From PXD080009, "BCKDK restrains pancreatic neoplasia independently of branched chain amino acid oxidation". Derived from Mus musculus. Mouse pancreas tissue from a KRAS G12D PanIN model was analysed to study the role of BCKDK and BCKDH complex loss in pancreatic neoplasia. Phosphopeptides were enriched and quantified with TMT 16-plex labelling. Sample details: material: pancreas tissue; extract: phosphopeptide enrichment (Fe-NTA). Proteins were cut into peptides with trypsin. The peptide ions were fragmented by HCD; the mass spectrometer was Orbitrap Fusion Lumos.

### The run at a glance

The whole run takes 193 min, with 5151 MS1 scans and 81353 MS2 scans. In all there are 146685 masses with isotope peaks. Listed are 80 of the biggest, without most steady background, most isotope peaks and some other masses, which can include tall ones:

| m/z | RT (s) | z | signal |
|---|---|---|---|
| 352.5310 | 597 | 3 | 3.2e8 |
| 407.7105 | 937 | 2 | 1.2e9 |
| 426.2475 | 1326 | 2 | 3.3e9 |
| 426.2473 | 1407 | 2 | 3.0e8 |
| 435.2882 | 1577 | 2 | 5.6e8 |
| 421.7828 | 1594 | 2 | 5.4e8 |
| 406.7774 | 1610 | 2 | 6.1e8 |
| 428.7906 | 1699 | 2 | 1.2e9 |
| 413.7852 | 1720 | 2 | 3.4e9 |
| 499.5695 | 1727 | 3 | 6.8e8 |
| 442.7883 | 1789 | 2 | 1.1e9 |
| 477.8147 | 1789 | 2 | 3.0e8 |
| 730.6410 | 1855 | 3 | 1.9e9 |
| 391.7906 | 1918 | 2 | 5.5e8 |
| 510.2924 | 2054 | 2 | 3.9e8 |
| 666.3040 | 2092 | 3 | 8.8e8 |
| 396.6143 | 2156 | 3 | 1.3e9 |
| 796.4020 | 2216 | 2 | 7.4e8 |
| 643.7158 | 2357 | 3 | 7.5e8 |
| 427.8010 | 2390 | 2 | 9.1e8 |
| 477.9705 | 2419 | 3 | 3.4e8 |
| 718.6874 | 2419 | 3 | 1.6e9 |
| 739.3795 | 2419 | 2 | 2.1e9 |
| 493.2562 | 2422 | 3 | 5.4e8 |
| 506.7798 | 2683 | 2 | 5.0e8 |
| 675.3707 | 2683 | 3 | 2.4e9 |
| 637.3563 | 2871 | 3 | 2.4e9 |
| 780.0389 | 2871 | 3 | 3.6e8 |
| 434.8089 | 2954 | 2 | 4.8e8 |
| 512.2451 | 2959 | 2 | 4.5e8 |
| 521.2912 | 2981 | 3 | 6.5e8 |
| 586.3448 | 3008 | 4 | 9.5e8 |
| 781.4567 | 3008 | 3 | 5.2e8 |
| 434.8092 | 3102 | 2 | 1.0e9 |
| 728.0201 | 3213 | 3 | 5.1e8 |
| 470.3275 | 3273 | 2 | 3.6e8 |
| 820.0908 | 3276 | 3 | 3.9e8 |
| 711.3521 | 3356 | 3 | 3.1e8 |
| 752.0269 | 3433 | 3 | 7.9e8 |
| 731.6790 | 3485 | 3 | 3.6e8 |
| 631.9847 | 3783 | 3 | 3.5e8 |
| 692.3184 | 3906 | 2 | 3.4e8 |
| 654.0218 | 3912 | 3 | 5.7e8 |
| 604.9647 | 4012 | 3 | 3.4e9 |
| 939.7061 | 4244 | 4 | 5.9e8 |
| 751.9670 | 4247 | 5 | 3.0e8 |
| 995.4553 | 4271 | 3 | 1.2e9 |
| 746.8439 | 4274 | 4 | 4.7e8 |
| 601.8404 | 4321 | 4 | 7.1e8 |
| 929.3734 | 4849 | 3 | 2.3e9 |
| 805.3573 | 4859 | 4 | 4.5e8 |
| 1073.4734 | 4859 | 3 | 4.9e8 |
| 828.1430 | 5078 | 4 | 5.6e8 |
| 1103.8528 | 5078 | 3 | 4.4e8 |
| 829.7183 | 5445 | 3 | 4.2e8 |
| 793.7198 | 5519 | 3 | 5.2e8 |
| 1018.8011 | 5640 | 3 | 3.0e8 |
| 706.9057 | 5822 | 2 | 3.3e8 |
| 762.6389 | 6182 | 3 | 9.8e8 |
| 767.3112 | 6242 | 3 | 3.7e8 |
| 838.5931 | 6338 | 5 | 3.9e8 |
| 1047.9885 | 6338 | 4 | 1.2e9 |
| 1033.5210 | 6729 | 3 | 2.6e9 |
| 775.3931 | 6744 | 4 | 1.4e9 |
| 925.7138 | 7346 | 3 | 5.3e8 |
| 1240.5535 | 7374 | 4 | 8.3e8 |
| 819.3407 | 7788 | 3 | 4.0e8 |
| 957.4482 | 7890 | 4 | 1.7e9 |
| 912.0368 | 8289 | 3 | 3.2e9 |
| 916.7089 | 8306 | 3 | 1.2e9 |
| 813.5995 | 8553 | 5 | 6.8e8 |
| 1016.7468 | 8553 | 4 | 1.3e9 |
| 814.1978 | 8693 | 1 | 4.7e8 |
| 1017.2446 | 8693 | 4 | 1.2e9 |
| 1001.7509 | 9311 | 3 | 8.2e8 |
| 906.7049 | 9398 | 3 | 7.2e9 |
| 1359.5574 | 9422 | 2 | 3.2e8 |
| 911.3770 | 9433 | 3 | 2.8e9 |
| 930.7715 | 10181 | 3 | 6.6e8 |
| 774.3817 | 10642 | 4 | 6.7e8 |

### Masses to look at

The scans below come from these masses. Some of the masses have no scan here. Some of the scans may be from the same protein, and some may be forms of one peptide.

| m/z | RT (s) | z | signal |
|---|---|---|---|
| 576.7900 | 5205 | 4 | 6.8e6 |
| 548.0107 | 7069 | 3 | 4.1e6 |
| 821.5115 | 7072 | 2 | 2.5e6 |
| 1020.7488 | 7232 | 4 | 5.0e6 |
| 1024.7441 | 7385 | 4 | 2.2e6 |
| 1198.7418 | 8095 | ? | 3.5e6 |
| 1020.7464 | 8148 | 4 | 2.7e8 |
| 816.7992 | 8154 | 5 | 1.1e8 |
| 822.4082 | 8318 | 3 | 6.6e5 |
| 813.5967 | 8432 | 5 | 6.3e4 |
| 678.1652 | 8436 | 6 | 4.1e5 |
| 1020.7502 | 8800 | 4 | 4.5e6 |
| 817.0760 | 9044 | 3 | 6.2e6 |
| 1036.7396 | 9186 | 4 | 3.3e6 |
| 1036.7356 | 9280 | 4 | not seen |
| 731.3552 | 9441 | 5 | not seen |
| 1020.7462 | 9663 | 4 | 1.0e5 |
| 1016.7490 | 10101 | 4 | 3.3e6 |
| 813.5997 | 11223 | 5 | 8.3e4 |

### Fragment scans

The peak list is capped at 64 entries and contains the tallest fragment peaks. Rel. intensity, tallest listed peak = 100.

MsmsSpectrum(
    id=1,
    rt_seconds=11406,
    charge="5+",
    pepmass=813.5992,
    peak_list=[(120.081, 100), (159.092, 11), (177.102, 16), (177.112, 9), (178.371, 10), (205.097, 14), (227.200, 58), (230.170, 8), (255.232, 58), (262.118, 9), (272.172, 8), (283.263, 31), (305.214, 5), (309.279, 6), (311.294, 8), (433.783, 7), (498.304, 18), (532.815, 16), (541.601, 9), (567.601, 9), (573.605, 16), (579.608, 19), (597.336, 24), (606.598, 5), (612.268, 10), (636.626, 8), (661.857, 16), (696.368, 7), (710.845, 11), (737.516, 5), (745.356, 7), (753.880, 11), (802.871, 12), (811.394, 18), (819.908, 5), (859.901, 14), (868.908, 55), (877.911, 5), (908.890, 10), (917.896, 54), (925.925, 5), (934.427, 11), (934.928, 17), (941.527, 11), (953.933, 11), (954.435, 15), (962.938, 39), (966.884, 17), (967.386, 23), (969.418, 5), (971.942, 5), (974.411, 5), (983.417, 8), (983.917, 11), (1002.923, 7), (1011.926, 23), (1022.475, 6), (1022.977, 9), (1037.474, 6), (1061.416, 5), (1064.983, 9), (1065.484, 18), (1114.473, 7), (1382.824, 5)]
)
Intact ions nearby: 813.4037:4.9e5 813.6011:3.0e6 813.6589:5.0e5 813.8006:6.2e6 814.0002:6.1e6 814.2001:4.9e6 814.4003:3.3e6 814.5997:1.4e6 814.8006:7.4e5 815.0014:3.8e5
Annotated peaks: 272.172 y2, 941.527 y14-H3PO4++, 159.092 Imm-W, 305.214 tag ion
Best candidate: [+304.2071]-VEMGTSSQNDVDMSWIPQETLNQINK[+304.2071]AS[+79.9663]PR
Probability: 45%
Close rivals: [+304.2071]-VEMGTSSQNDVDMSWIPQET[+79.9663]LNQINK[+304.2071]ASPR (confidence 5%); other (confidence 50%)

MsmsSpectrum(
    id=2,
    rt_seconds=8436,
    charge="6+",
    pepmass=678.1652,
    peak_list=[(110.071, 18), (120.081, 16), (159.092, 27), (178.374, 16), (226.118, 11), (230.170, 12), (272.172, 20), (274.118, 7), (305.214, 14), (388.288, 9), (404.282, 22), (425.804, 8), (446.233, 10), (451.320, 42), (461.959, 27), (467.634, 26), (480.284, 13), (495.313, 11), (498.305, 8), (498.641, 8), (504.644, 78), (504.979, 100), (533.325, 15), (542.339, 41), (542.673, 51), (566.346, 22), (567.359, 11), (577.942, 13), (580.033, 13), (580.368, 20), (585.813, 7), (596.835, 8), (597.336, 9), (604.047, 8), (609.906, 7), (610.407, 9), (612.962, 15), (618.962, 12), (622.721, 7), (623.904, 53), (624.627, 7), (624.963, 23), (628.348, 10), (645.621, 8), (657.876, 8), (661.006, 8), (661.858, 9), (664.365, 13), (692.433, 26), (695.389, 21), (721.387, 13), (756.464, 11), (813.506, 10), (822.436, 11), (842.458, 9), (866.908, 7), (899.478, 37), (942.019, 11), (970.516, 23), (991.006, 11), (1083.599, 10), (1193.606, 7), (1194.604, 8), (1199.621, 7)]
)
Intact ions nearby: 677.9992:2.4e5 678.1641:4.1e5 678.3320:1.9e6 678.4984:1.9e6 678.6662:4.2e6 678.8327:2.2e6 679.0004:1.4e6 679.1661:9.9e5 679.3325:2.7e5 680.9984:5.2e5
Annotated peaks: 272.172 y2, 404.282 b1, 533.325 b2, 664.365 b3, 721.387 b4, 822.436 b5, 480.284 y6-NH3++, 657.876 y9-NH3++, 942.019 y14-NH3++, 159.092 Imm-W, 305.214 tag ion
Best candidate: [+304.2071]-VEMGTS[+79.9663]SQNDVDMSWIPQETLNQINK[+304.2071]ASPR
Probability: 30%
Close rivals: [+304.2071]-VEMGTSSQNDVDMSWIPQETLNQINK[+304.2071]AS[+79.9663]PR (confidence 20%); [+304.2071]-VEMGTSS[+79.9663]QNDVDMSWIPQETLNQINK[+304.2071]ASPR (confidence 5%); other (confidence 45%)
Likely also present: [+304.2071]-LK[+304.2071]PEGLHQLLAGFEDK[+304.2071] (4+, m/z 677.65): 451.320 y1, 566.346 y2, 695.389 y3, 842.458 y4, 899.478 y5, 970.516 y6, 1083.599 y7

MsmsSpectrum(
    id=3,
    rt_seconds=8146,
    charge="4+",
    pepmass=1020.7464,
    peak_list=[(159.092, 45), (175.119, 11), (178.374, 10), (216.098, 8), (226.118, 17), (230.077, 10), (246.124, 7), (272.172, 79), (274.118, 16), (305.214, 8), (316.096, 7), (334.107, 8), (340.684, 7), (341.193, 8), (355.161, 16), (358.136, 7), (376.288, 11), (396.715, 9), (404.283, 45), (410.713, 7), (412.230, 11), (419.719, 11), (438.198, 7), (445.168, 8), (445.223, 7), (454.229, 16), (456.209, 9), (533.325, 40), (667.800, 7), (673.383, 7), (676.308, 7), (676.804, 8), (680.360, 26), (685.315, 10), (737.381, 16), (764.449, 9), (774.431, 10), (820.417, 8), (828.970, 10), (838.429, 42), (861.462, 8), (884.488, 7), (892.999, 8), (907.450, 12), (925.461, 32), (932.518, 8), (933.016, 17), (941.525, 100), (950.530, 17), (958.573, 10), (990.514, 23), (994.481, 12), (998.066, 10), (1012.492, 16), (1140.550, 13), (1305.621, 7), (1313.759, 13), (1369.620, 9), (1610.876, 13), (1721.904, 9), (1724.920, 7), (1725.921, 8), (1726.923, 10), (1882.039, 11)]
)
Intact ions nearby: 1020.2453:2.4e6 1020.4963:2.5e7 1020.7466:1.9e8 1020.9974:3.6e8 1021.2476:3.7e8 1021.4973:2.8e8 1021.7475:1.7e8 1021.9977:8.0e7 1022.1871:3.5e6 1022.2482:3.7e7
Annotated peaks: 175.119 y1, 272.172 y2, 990.514 y14++, 404.283 b1, 533.325 b2, 680.360 b3, 737.381 b4, 838.429 b5, 925.461 b6, 1012.492 b7, 1140.550 b8, 1369.620 b10, 341.193 y3-H3PO4, 412.230 y4-H3PO4, 958.573 y6-H3PO4, 1313.759 y9-H3PO4, 764.449 y11-H3PO4++, 828.970 y12-H3PO4++, 892.999 y13-H3PO4++, 1882.039 y14-H3PO4, 941.525 y14-H3PO4++, 998.066 y15-H3PO4++, 673.383 b4-CH4SO, 774.431 b5-CH4SO, 820.417 b5-H2O, 861.462 b6-CH4SO, 907.450 b6-H2O, 994.481 b7-H2O, 1305.621 b10-CH4SO, 376.288 a1, 216.098 int SQ, 226.118 int PQ, 230.077 int ND, 246.124 int SW-CO, 274.118 int SW, 316.096 int EM[+15.9949]G-H2O, 334.107 int EM[+15.9949]G, 355.161 int PQE, 358.136 int QND, 445.168 int SQND, 456.209 int PQET, 159.092 Imm-W, 305.214 tag ion
Best candidate: [+304.2071]-VEM[+15.9949]GTSSQNDVDMSWIPQETLNQINK[+304.2071]AS[+79.9663]PR
Probability: 99%

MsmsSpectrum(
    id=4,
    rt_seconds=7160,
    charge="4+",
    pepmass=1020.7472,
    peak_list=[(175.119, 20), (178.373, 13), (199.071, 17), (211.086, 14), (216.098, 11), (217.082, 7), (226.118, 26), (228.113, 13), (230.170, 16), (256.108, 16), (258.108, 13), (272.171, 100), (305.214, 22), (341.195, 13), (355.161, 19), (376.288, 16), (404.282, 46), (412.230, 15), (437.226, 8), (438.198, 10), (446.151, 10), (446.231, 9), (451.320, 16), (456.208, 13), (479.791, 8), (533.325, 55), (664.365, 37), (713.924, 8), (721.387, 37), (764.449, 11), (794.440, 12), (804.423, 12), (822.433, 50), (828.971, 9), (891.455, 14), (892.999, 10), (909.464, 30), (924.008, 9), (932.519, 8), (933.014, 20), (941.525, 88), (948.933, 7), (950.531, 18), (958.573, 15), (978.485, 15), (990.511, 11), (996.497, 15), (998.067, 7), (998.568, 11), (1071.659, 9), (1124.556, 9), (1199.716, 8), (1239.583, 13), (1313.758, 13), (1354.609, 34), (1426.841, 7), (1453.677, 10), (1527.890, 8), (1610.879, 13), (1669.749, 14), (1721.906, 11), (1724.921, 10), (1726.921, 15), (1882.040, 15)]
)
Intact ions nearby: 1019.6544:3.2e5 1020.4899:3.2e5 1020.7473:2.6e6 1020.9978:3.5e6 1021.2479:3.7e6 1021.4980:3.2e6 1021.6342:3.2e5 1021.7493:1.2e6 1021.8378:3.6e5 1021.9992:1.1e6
Same precursor as scan 3, but 16 min earlier. A modification may sit on another residue here, which would move the fragments between the two sites. Shared peaks include that scan's b1, b2, y1, y2 and y14++.
Annotated peaks: 175.119 y1, 272.171 y2, 990.511 y14++, 404.282 b1, 533.325 b2, 664.365 b3, 721.387 b4, 822.433 b5, 909.464 b6, 996.497 b7, 1124.556 b8, 341.195 y3-H3PO4, 211.086 y3-H2O++, 412.230 y4-H3PO4, 958.573 y6-H3PO4, 479.791 y6-H3PO4++, 1071.659 y7-H3PO4, 1199.716 y8-H3PO4, 1313.758 y9-H3PO4, 1426.841 y10-H3PO4, 713.924 y10-H3PO4++, 1527.890 y11-H3PO4, 764.449 y11-H3PO4++, 828.971 y12-H3PO4++, 892.999 y13-H3PO4++, 1882.040 y14-H3PO4, 941.525 y14-H3PO4++, 998.067 y15-H3PO4++, 804.423 b5-H2O, 891.455 b6-H2O, 978.485 b7-H2O, 376.288 a1, 794.440 a5, 216.098 int SQ, 226.118 int PQ, 258.108 int QE, 355.161 int PQE, 456.208 int PQET, 305.214 tag ion, 998.568 y15-H3PO4++ M+1
Best candidate: [+304.2071]-VEMGTSSQNDVDM[+15.9949]SWIPQETLNQINK[+304.2071]AS[+79.9663]PR
Probability: 98%

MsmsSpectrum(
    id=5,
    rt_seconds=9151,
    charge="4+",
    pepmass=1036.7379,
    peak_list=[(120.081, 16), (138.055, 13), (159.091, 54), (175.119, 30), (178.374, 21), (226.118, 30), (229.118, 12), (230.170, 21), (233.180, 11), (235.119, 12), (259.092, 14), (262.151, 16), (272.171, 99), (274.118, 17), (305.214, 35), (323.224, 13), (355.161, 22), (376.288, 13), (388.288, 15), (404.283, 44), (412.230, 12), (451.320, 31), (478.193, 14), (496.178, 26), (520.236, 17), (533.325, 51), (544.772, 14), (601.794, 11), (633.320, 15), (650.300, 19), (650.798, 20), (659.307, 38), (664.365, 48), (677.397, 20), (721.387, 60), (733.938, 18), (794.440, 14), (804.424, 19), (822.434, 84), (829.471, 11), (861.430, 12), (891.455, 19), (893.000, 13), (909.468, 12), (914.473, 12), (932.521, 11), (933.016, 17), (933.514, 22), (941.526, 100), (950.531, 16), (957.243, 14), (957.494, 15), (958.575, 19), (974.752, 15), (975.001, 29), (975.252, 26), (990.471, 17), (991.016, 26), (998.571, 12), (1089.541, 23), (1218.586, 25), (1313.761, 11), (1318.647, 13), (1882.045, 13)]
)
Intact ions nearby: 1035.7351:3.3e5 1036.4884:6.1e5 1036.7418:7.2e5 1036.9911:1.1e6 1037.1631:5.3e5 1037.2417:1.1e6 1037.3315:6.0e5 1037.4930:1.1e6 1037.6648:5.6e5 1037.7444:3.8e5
Annotated peaks: 175.119 y1, 272.171 y2, 404.283 b1, 533.325 b2, 664.365 b3, 721.387 b4, 822.434 b5, 909.468 b6, 412.230 y4-H3PO4, 958.575 y6-H3PO4, 1313.761 y9-H3PO4, 893.000 y13-H3PO4++, 1882.045 y14-H3PO4, 941.526 y14-H3PO4++, 804.424 b5-H2O, 891.455 b6-H2O, 376.288 a1, 794.440 a5, 226.118 int PQ, 274.118 int SW, 355.161 int PQE, 159.091 Imm-W, 305.214 tag ion
Best candidate: [+304.2071]-VEMGTSS[+79.9663]QNDVDMSWIPQETLNQINK[+304.2071]AS[+79.9663]PR
Probability: 50%
Close rivals: [+304.2071]-VEMGTSSQNDVDMS[+79.9663]WIPQETLNQINK[+304.2071]AS[+79.9663]PR (confidence 40%); other (confidence 10%)

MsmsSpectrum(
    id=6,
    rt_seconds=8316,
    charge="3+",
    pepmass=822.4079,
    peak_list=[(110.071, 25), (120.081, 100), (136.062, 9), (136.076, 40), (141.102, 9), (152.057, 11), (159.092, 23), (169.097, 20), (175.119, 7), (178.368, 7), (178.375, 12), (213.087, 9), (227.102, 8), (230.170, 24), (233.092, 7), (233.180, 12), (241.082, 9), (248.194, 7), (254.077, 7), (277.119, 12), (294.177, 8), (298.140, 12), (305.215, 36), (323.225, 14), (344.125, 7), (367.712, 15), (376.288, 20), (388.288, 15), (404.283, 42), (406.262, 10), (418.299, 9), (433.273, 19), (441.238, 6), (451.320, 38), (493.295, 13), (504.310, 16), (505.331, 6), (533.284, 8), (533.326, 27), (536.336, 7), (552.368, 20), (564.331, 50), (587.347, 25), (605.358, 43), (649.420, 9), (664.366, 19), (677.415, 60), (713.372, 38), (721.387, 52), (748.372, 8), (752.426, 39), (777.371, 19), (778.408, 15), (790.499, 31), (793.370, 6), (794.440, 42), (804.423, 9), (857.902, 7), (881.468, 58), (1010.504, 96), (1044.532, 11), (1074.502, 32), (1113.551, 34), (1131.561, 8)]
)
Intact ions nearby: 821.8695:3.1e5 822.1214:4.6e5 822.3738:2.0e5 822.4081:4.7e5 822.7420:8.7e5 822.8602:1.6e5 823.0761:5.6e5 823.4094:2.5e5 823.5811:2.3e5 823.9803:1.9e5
Annotated peaks: 533.284 y5, 777.371 y7, 1074.502 y10, 433.273 b1, 504.310 b2, 605.358 b3, 752.426 b4, 881.468 b5, 1044.532 b6, 1131.561 b7, 713.372 y7-CH4SO, 1010.504 y10-CH4SO, 587.347 b3-H2O, 1113.551 b7-H2O, 298.140 int PAE, 120.081 Imm-F, 136.076 Imm-Y, 305.215 tag ion
Best candidate: [+304.2071]-QATFEYSFIPAEPM[+15.9949]GGRPF
Probability: 75%
Close rivals: [+304.2071]-QATFEYSFIPAEP[+15.9949]MGGRPF (confidence 20%)

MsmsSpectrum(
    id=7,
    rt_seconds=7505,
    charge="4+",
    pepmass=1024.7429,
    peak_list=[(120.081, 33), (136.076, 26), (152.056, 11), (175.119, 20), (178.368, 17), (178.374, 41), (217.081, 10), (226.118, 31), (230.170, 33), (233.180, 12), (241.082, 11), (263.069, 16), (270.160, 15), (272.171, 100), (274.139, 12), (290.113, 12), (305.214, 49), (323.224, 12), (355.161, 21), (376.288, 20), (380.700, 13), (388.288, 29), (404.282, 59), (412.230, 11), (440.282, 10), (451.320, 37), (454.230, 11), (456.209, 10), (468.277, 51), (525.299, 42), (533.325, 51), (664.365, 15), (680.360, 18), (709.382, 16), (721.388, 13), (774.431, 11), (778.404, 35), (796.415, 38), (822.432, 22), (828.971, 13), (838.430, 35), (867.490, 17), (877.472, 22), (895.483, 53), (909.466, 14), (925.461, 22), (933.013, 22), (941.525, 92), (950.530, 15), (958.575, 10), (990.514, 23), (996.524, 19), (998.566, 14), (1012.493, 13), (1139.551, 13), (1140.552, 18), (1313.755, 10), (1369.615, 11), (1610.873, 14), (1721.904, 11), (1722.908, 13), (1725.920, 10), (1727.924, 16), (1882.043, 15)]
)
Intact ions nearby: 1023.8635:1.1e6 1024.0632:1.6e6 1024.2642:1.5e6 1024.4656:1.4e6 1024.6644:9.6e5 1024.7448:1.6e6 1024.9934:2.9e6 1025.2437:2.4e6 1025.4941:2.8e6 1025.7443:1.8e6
Relative to scan 4, the neutral mass is about 15.98 Da heavier. The peaks in common include that scan's b1, b2, y1, y2 and y14++. Moved by the same mass: scan 4's b3 to 680.360, b5 to 838.430, b6 to 925.461, b7 to 1012.493, b8 to 1140.552.
Annotated peaks: 175.119 y1, 272.171 y2, 990.514 y14++, 1139.551 y27+++, 404.282 b1, 533.325 b2, 680.360 b3, 838.430 b5, 925.461 b6, 1012.493 b7, 1140.552 b8, 1369.615 b10, 412.230 y4-H3PO4, 958.575 y6-H3PO4, 1313.755 y9-H3PO4, 828.971 y12-H3PO4++, 1882.043 y14-H3PO4, 941.525 y14-H3PO4++, 774.431 b5-CH4SO, 376.288 a1, 355.161 int PQE, 456.209 int PQET, 305.214 tag ion
Best candidate: [+304.2071]-VEM[+15.9949]GTSSQNDVDM[+15.9949]SWIPQETLNQINK[+304.2071]AS[+79.9663]PR
Probability: 99%

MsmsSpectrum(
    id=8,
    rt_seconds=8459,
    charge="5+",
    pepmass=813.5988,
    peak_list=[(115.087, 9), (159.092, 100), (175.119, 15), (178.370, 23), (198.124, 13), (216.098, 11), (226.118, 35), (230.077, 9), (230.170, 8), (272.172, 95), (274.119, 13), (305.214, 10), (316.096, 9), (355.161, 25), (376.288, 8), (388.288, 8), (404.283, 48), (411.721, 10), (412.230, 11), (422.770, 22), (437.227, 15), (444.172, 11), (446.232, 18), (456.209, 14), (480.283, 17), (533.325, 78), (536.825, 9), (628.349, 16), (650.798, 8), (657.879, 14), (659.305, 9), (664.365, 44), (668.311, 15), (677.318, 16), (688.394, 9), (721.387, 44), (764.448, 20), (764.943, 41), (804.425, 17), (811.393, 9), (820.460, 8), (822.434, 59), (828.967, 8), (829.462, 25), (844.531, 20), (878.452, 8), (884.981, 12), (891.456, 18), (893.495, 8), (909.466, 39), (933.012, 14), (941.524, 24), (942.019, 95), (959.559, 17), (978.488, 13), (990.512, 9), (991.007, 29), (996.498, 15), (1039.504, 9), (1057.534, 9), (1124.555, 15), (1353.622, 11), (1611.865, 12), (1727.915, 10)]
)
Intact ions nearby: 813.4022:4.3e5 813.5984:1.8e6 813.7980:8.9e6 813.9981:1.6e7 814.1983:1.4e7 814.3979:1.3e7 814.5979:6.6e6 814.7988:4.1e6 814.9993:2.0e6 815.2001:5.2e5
Against scan 3, the neutral mass is about 16.00 Da lighter. Shared peaks include that scan's b1, b2, y1, y2 and y14++. Shifted by that mass: scan 3's b3 to 664.365, b4 to 721.387, b5 to 822.434, b6 to 909.466, b7 to 996.498.
Annotated peaks: 175.119 y1, 272.172 y2, 990.512 y14++, 404.283 b1, 533.325 b2, 664.365 b3, 721.387 b4, 822.434 b5, 909.466 b6, 996.498 b7, 1124.555 b8, 1353.622 b10, 412.230 y4-H3PO4, 844.531 y5-H3PO4, 422.770 y5-H3PO4++, 764.448 y11-H3PO4++, 828.967 y12-H3PO4++, 941.524 y14-H3PO4++, 804.425 b5-H2O, 891.456 b6-H2O, 978.488 b7-H2O, 376.288 a1, 198.124 int PQ-CO, 216.098 int SQ, 226.118 int PQ, 230.077 int ND, 274.119 int SW, 355.161 int PQE, 444.172 int NDVD, 456.209 int PQET, 159.092 Imm-W, 305.214 tag ion
Best candidate: [+304.2071]-VEMGTSSQNDVDMSWIPQETLNQINK[+304.2071]AS[+79.9663]PR
Probability: 99%

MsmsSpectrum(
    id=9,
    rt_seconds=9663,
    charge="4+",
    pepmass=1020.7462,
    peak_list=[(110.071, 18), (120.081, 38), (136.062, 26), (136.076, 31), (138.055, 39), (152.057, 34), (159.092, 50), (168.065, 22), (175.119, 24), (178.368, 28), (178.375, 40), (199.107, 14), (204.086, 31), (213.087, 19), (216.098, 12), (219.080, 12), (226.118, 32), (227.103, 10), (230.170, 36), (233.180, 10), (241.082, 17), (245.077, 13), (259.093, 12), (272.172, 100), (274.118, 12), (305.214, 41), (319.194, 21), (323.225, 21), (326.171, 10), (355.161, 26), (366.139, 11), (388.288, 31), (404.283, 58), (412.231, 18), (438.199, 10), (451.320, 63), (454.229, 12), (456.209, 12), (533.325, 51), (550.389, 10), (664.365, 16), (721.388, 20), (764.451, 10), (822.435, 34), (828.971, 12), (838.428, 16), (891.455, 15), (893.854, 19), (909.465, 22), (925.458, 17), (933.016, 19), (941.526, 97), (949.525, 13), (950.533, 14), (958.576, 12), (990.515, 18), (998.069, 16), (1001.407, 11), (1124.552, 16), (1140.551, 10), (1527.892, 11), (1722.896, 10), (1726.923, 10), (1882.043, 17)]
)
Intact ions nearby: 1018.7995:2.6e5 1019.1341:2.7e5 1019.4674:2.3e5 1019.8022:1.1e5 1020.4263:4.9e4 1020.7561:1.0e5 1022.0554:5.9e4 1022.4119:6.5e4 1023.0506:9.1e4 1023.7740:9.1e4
The same precursor as scan 3, but 25 min later. A modification may sit on another residue here, which would move the fragments between the two sites. Shared peaks include scan 3's b1, b2, y1, y2 and y14++.
Annotated peaks: 175.119 y1, 272.172 y2, 990.515 y14++, 838.428 y18+++, 404.283 b1, 533.325 b2, 664.365 b3, 721.388 b4, 822.435 b5, 909.465 b6, 1124.552 b8, 412.231 y4-H3PO4, 958.576 y6-H3PO4, 1527.892 y11-H3PO4, 764.451 y11-H3PO4++, 828.971 y12-H3PO4++, 1882.043 y14-H3PO4, 941.526 y14-H3PO4++, 998.069 y15-H3PO4++, 891.455 b6-H2O, 216.098 int SQ, 226.118 int PQ, 274.118 int SW, 355.161 int PQE, 456.209 int PQET, 159.092 Imm-W, 305.214 tag ion
Best candidate: [+304.2071]-VEMGTSSQNDVDM[+15.9949]SWIPQETLNQINK[+304.2071]AS[+79.9663]PR
Probability: 99%

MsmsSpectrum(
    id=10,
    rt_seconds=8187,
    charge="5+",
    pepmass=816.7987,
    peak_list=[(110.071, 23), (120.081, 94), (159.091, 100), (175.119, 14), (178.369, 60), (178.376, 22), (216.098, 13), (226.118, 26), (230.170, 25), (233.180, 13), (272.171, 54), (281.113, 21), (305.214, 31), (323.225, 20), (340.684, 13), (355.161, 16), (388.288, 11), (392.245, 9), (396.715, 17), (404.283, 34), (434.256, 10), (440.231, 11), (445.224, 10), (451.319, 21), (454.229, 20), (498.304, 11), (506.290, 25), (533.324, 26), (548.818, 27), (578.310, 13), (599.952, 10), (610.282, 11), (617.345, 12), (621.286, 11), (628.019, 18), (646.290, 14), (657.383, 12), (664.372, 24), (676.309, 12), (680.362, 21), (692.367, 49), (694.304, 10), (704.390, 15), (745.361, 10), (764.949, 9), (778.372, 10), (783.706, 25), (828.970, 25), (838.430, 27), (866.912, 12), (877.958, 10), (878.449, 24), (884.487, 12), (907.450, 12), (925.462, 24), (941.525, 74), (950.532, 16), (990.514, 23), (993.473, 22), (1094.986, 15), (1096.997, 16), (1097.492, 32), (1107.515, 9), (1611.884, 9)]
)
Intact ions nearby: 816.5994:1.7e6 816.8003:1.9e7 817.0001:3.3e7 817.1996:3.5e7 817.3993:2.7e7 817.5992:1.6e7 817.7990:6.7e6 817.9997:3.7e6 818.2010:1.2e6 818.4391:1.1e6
The same neutral mass as scan 3, at another charge. The peaks in common include that scan's b1, b2, b3, b5, b6, y1, y2 and y14++.
Annotated peaks: 175.119 y1, 272.171 y2, 877.958 y12++, 990.514 y14++, 404.283 b1, 533.324 b2, 680.362 b3, 838.430 b5, 925.462 b6, 657.383 y9-H3PO4++, 828.970 y12-H3PO4++, 941.525 y14-H3PO4++, 907.450 b6-H2O, 355.161 int PQE, 159.091 Imm-W, 305.214 tag ion
Best candidate: [+304.2071]-VEM[+15.9949]GTSSQNDVDMSWIPQETLNQINK[+304.2071]AS[+79.9663]PR
Probability: 90%

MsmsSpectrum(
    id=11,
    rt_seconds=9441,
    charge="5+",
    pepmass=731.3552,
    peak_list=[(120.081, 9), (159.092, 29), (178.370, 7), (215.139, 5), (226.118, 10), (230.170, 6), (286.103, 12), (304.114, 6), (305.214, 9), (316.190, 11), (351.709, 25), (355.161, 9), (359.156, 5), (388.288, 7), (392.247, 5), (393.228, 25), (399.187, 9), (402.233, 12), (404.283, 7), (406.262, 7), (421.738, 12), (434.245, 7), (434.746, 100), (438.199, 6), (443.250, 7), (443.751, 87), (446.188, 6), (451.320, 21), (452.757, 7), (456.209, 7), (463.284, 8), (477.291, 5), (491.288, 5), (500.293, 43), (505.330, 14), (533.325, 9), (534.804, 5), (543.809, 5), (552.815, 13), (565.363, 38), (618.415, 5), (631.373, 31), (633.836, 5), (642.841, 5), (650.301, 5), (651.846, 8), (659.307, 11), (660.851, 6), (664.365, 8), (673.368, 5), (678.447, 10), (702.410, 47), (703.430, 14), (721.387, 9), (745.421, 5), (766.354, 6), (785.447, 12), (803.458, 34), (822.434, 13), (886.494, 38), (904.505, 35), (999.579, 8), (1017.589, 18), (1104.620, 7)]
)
Compared with scan 8, the neutral mass is about 411.22 Da lighter. Recurring here: that scan's b1, b2, b3, b4 and b5.
Annotated peaks: 451.320 y1, 565.363 y2, 678.447 y3, 404.283 b1, 533.325 b2, 664.365 b3, 721.387 b4, 822.434 b5, 505.330 a2, 159.092 Imm-W, 305.214 tag ion
Best candidate: [+304.2071]-VEMGTS[+79.9663]SQNDVDMSWIPQETLNQINK[+304.2071]
Probability: 50%
Close rivals: [+304.2071]-VEMGTSS[+79.9663]QNDVDMSWIPQETLNQINK[+304.2071] (confidence 25%); [+304.2071]-VEMGTSSQNDVDMS[+79.9663]WIPQETLNQINK[+304.2071] (confidence 10%); [+304.2071]-VEMGTSSQNDVDMSWIPQET[+79.9663]LNQINK[+304.2071] (confidence 5%)

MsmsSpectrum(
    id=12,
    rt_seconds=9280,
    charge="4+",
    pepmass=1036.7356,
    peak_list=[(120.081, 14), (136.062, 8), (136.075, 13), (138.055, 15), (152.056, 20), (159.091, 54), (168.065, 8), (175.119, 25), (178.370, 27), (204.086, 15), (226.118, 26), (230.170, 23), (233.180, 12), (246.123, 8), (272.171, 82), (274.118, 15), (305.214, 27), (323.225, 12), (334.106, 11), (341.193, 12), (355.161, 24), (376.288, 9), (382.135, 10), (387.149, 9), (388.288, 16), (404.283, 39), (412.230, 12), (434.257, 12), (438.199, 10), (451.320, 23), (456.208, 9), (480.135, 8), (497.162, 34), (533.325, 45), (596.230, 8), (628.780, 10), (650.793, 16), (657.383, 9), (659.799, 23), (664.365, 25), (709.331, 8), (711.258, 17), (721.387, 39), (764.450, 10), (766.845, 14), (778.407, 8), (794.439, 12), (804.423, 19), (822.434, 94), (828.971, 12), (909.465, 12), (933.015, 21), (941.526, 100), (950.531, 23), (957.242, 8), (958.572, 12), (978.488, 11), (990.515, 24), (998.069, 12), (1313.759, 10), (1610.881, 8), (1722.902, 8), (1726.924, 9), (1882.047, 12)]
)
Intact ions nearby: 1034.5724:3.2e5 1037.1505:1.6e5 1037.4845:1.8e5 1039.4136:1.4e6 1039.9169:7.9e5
Compared with scan 8, the neutral mass is about 79.96 Da heavier. The peaks in common include that scan's b2, b3, b4, b5, b6, y1, y2 and y14++.
Annotated peaks: 175.119 y1, 272.171 y2, 990.515 y14++, 404.283 b1, 533.325 b2, 664.365 b3, 721.387 b4, 822.434 b5, 909.465 b6, 341.193 y3-H3PO4, 412.230 y4-H3PO4, 958.572 y6-H3PO4, 1313.759 y9-H3PO4, 657.383 y9-H3PO4++, 764.450 y11-H3PO4++, 828.971 y12-H3PO4++, 1882.047 y14-H3PO4, 941.526 y14-H3PO4++, 998.069 y15-H3PO4++, 804.423 b5-H2O, 978.488 b7-H3PO4, 376.288 a1, 794.439 a5, 226.118 int PQ, 246.123 int SW-CO, 274.118 int SW, 334.106 int DMS, 355.161 int PQE, 456.208 int PQET, 159.091 Imm-W, 305.214 tag ion
Best candidate: [+304.2071]-VEMGTSS[+79.9663]QNDVDMSWIPQETLNQINK[+304.2071]AS[+79.9663]PR
Probability: 60%
Close rivals: [+304.2071]-VEMGTSSQNDVDMS[+79.9663]WIPQETLNQINK[+304.2071]AS[+79.9663]PR (confidence 35%)

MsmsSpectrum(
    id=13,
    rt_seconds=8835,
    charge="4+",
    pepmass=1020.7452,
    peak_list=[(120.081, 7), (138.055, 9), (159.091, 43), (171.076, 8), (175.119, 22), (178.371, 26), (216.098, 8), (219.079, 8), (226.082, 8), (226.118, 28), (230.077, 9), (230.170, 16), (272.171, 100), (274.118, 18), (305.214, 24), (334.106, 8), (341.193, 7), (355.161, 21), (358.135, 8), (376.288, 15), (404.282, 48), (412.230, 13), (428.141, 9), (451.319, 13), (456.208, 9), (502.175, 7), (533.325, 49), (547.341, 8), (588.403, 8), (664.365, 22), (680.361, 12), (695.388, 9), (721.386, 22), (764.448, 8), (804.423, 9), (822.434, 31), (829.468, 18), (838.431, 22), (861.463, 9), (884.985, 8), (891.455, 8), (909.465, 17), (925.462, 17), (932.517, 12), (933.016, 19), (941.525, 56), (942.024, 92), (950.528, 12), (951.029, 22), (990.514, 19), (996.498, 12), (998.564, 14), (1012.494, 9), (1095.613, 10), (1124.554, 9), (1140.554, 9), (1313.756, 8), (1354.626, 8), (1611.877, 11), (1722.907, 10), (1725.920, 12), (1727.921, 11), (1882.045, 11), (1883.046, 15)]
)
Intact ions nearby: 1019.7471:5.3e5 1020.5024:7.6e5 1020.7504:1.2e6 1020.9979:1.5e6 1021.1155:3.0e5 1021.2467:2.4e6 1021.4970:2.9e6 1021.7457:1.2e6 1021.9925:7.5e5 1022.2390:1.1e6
The same precursor as scan 9, but 14 min earlier. A modification may sit on another residue here, which would move the fragments between the two sites. Shared peaks include scan 9's b3, b4, b5, b6, b8, y1, y2 and y14++.
Annotated peaks: 175.119 y1, 272.171 y2, 990.514 y14++, 404.282 b1, 533.325 b2, 664.365 b3, 721.386 b4, 822.434 b5, 909.465 b6, 996.498 b7, 1124.554 b8, 341.193 y3-H2O, 412.230 y4-H2O, 1313.756 y9-H2O, 764.448 y11-H3PO4++, 1882.045 y14-H3PO4, 941.525 y14-H3PO4++, 804.423 b5-H2O, 891.455 b6-H2O, 376.288 a1, 216.098 int SQ, 226.118 int PQ, 230.077 int ND, 274.118 int SW, 355.161 int PQE, 358.135 int QND, 159.091 Imm-W, 305.214 tag ion, 942.024 y14-H3PO4++ M+1, 1883.046 y14-H3PO4 M+1
Best candidate: [+304.2071]-VEMGTSSQNDVDM[+15.9949]SWIPQET[+79.9663]LNQINK[+304.2071]ASPR
Probability: 70%
Close rivals: [+304.2071]-VEM[+15.9949]GTSSQNDVDMSWIPQETLNQINK[+304.2071]AS[+79.9663]PR (confidence 15%)

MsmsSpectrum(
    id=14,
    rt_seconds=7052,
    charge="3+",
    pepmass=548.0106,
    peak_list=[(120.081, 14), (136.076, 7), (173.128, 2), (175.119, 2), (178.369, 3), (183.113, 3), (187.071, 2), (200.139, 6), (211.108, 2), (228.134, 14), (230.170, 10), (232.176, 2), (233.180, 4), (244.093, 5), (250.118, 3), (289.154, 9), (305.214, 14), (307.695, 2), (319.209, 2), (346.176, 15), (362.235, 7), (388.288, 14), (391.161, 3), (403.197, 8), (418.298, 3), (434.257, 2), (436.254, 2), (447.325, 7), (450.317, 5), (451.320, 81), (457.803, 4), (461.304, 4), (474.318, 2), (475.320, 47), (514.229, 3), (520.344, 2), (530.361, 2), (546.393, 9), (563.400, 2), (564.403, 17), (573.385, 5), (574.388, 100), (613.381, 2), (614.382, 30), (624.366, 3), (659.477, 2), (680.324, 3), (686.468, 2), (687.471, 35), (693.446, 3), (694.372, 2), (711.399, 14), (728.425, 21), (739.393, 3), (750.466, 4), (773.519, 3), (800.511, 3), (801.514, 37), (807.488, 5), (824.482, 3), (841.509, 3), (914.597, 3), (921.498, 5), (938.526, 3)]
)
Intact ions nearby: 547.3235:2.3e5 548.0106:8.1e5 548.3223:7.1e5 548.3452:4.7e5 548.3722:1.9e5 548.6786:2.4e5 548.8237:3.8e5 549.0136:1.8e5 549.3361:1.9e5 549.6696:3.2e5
Annotated peaks: 451.320 y1, 614.382 y2, 307.695 y2++, 728.425 y3, 841.509 y4, 362.235 b1, 475.320 b2, 574.388 b3, 687.471 b4, 801.514 b5, 914.597 b6, 711.399 y3-NH3, 824.482 y4-NH3, 938.526 y5-NH3, 447.325 a2, 546.393 a3, 659.477 a4, 773.519 a5, 200.139 int IN-CO, 228.134 int IN, 136.076 Imm-Y, 305.214 tag ion
Best candidate: [+304.2071]-GLVINLNYK[+304.2071]
Probability: 99%

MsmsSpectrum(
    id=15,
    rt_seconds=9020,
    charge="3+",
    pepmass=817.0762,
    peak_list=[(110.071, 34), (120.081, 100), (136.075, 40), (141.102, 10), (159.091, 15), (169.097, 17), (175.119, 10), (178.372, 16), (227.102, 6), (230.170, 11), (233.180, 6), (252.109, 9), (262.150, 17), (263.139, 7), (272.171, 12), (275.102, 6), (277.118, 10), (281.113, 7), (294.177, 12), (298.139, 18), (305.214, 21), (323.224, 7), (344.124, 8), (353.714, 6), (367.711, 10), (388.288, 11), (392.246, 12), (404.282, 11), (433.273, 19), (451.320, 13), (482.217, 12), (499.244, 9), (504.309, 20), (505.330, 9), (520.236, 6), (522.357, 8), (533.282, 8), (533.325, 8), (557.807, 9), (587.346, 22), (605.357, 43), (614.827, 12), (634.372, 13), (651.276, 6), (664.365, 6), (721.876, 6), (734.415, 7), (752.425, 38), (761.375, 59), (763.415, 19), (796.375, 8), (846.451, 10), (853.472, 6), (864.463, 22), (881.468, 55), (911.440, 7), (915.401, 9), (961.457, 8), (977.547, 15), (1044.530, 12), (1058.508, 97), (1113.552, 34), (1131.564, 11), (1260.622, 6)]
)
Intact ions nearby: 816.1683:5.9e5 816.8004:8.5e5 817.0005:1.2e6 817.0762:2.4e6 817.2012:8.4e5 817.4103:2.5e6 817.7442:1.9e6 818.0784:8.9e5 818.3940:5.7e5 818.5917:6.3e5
Annotated peaks: 263.139 y2, 533.282 y5, 761.375 y7, 961.457 y9, 1058.508 y10, 433.273 b1, 504.309 b2, 605.357 b3, 752.425 b4, 881.468 b5, 1044.530 b6, 1131.564 b7, 587.346 b3-H2O, 734.415 b4-H2O, 1113.552 b7-H2O, 1260.622 b8-H2O, 853.472 a5, 141.102 int PA-CO, 169.097 int PA, 227.102 int EP, 277.118 int FE, 298.139 int PAE, 499.244 int PMGGR, 120.081 Imm-F, 136.075 Imm-Y, 305.214 tag ion
Best candidate: [+304.2071]-QATFEYSFIPAEPMGGRPF
Probability: 99%

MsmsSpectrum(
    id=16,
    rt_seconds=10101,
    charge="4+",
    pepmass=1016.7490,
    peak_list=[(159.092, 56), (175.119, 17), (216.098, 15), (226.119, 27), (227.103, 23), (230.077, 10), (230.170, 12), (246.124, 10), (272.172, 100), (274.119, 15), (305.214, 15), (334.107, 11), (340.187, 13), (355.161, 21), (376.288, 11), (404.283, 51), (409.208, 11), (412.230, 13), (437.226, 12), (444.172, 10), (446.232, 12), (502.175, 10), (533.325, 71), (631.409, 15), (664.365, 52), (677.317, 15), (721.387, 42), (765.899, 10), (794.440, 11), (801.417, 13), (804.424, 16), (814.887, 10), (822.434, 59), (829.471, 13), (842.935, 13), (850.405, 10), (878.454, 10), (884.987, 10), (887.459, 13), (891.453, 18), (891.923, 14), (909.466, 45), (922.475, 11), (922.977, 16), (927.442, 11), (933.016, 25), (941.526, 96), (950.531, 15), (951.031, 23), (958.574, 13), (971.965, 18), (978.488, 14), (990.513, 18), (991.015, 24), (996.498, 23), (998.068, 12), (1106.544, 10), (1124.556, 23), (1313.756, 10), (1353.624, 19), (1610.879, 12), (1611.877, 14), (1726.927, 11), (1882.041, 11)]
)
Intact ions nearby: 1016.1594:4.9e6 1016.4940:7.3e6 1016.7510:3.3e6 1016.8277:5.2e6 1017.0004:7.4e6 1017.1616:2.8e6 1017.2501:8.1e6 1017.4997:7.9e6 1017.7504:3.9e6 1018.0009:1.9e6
Same neutral mass as scan 8, at another charge, but 27 min later. Recurring here: that scan's b5, b6, b7, b8, b10, y1, y2 and y14++.
Annotated peaks: 175.119 y1, 272.172 y2, 990.513 y14++, 404.283 b1, 533.325 b2, 664.365 b3, 721.387 b4, 822.434 b5, 909.466 b6, 996.498 b7, 1124.556 b8, 1353.624 b10, 412.230 y4-H3PO4, 958.574 y6-H3PO4, 1313.756 y9-H3PO4, 1882.041 y14-H3PO4, 941.526 y14-H3PO4++, 998.068 y15-H3PO4++, 804.424 b5-H2O, 891.453 b6-H2O, 978.488 b7-H2O, 1106.544 b8-H2O, 376.288 a1, 794.440 a5, 216.098 int SQ, 226.119 int PQ, 230.077 int ND, 246.124 int SW-CO, 274.119 int SW, 334.107 int DMS, 355.161 int PQE, 444.172 int NDVD, 159.092 Imm-W, 305.214 tag ion, 991.015 y14++ M+1
Best candidate: [+304.2071]-VEMGTSSQNDVDMSWIPQETLNQINK[+304.2071]AS[+79.9663]PR
Probability: 99%

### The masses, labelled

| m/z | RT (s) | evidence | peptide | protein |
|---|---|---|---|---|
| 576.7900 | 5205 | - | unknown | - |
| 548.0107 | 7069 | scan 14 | [+304.2071]-GLVINLNYK[+304.2071] | Ssr1 |
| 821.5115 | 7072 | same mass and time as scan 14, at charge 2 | [+304.2071]-GLVINLNYK[+304.2071] | Ssr1 |
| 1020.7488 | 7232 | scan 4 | [+304.2071]-VEMGTSSQNDVDM[+15.9949]SWIPQETLNQINK[+304.2071]AS[+79.9663]PR | Ssr1 |
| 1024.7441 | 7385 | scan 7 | [+304.2071]-VEM[+15.9949]GTSSQNDVDM[+15.9949]SWIPQETLNQINK[+304.2071]AS[+79.9663]PR | Ssr1 |
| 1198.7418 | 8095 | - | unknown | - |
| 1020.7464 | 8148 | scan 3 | [+304.2071]-VEM[+15.9949]GTSSQNDVDMSWIPQETLNQINK[+304.2071]AS[+79.9663]PR | Ssr1 |
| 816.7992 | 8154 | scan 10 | [+304.2071]-VEM[+15.9949]GTSSQNDVDMSWIPQETLNQINK[+304.2071]AS[+79.9663]PR | Ssr1 |
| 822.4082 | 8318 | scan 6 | [+304.2071]-QATFEYSFIPAEPM[+15.9949]GGRPF (site uncertain) | Ssr1 |
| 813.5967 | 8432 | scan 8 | [+304.2071]-VEMGTSSQNDVDMSWIPQETLNQINK[+304.2071]AS[+79.9663]PR | Ssr1 |
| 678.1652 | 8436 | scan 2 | [+304.2071]-VEMGTS[+79.9663]SQNDVDMSWIPQETLNQINK[+304.2071]ASPR (only a guess) | Ssr1, if the peptide is right |
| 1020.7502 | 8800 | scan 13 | [+304.2071]-VEMGTSSQNDVDM[+15.9949]SWIPQET[+79.9663]LNQINK[+304.2071]ASPR (site uncertain) | Ssr1 |
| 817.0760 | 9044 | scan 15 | [+304.2071]-QATFEYSFIPAEPMGGRPF | Ssr1 |
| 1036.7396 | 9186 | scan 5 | [+304.2071]-VEMGTSS[+79.9663]QNDVDMSWIPQETLNQINK[+304.2071]AS[+79.9663]PR (site uncertain) | Ssr1 |
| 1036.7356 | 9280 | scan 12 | [+304.2071]-VEMGTSS[+79.9663]QNDVDMSWIPQETLNQINK[+304.2071]AS[+79.9663]PR (site uncertain) | Ssr1 |
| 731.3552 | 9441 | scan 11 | [+304.2071]-VEMGTS[+79.9663]SQNDVDMSWIPQETLNQINK[+304.2071] (site uncertain) | Ssr1 |
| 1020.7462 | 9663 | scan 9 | [+304.2071]-VEMGTSSQNDVDM[+15.9949]SWIPQETLNQINK[+304.2071]AS[+79.9663]PR | Ssr1 |
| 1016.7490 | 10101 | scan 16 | [+304.2071]-VEMGTSSQNDVDMSWIPQETLNQINK[+304.2071]AS[+79.9663]PR | Ssr1 |
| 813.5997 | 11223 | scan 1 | [+304.2071]-VEMGTSSQNDVDMSWIPQETLNQINK[+304.2071]AS[+79.9663]PR (only a guess) | Ssr1, if the peptide is right |

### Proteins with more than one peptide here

- Scans 3, 4, 5, 6, 7, 8, 9, 10, 11, 12, 13, 14, 15 and 16: 4 peptides of Translocon-associated protein subunit alpha (Ssr1, Q9CY50). These scans cover residues 151-178 and 241-270 of its 286 residues. Scans 1 and 2 may belong here too.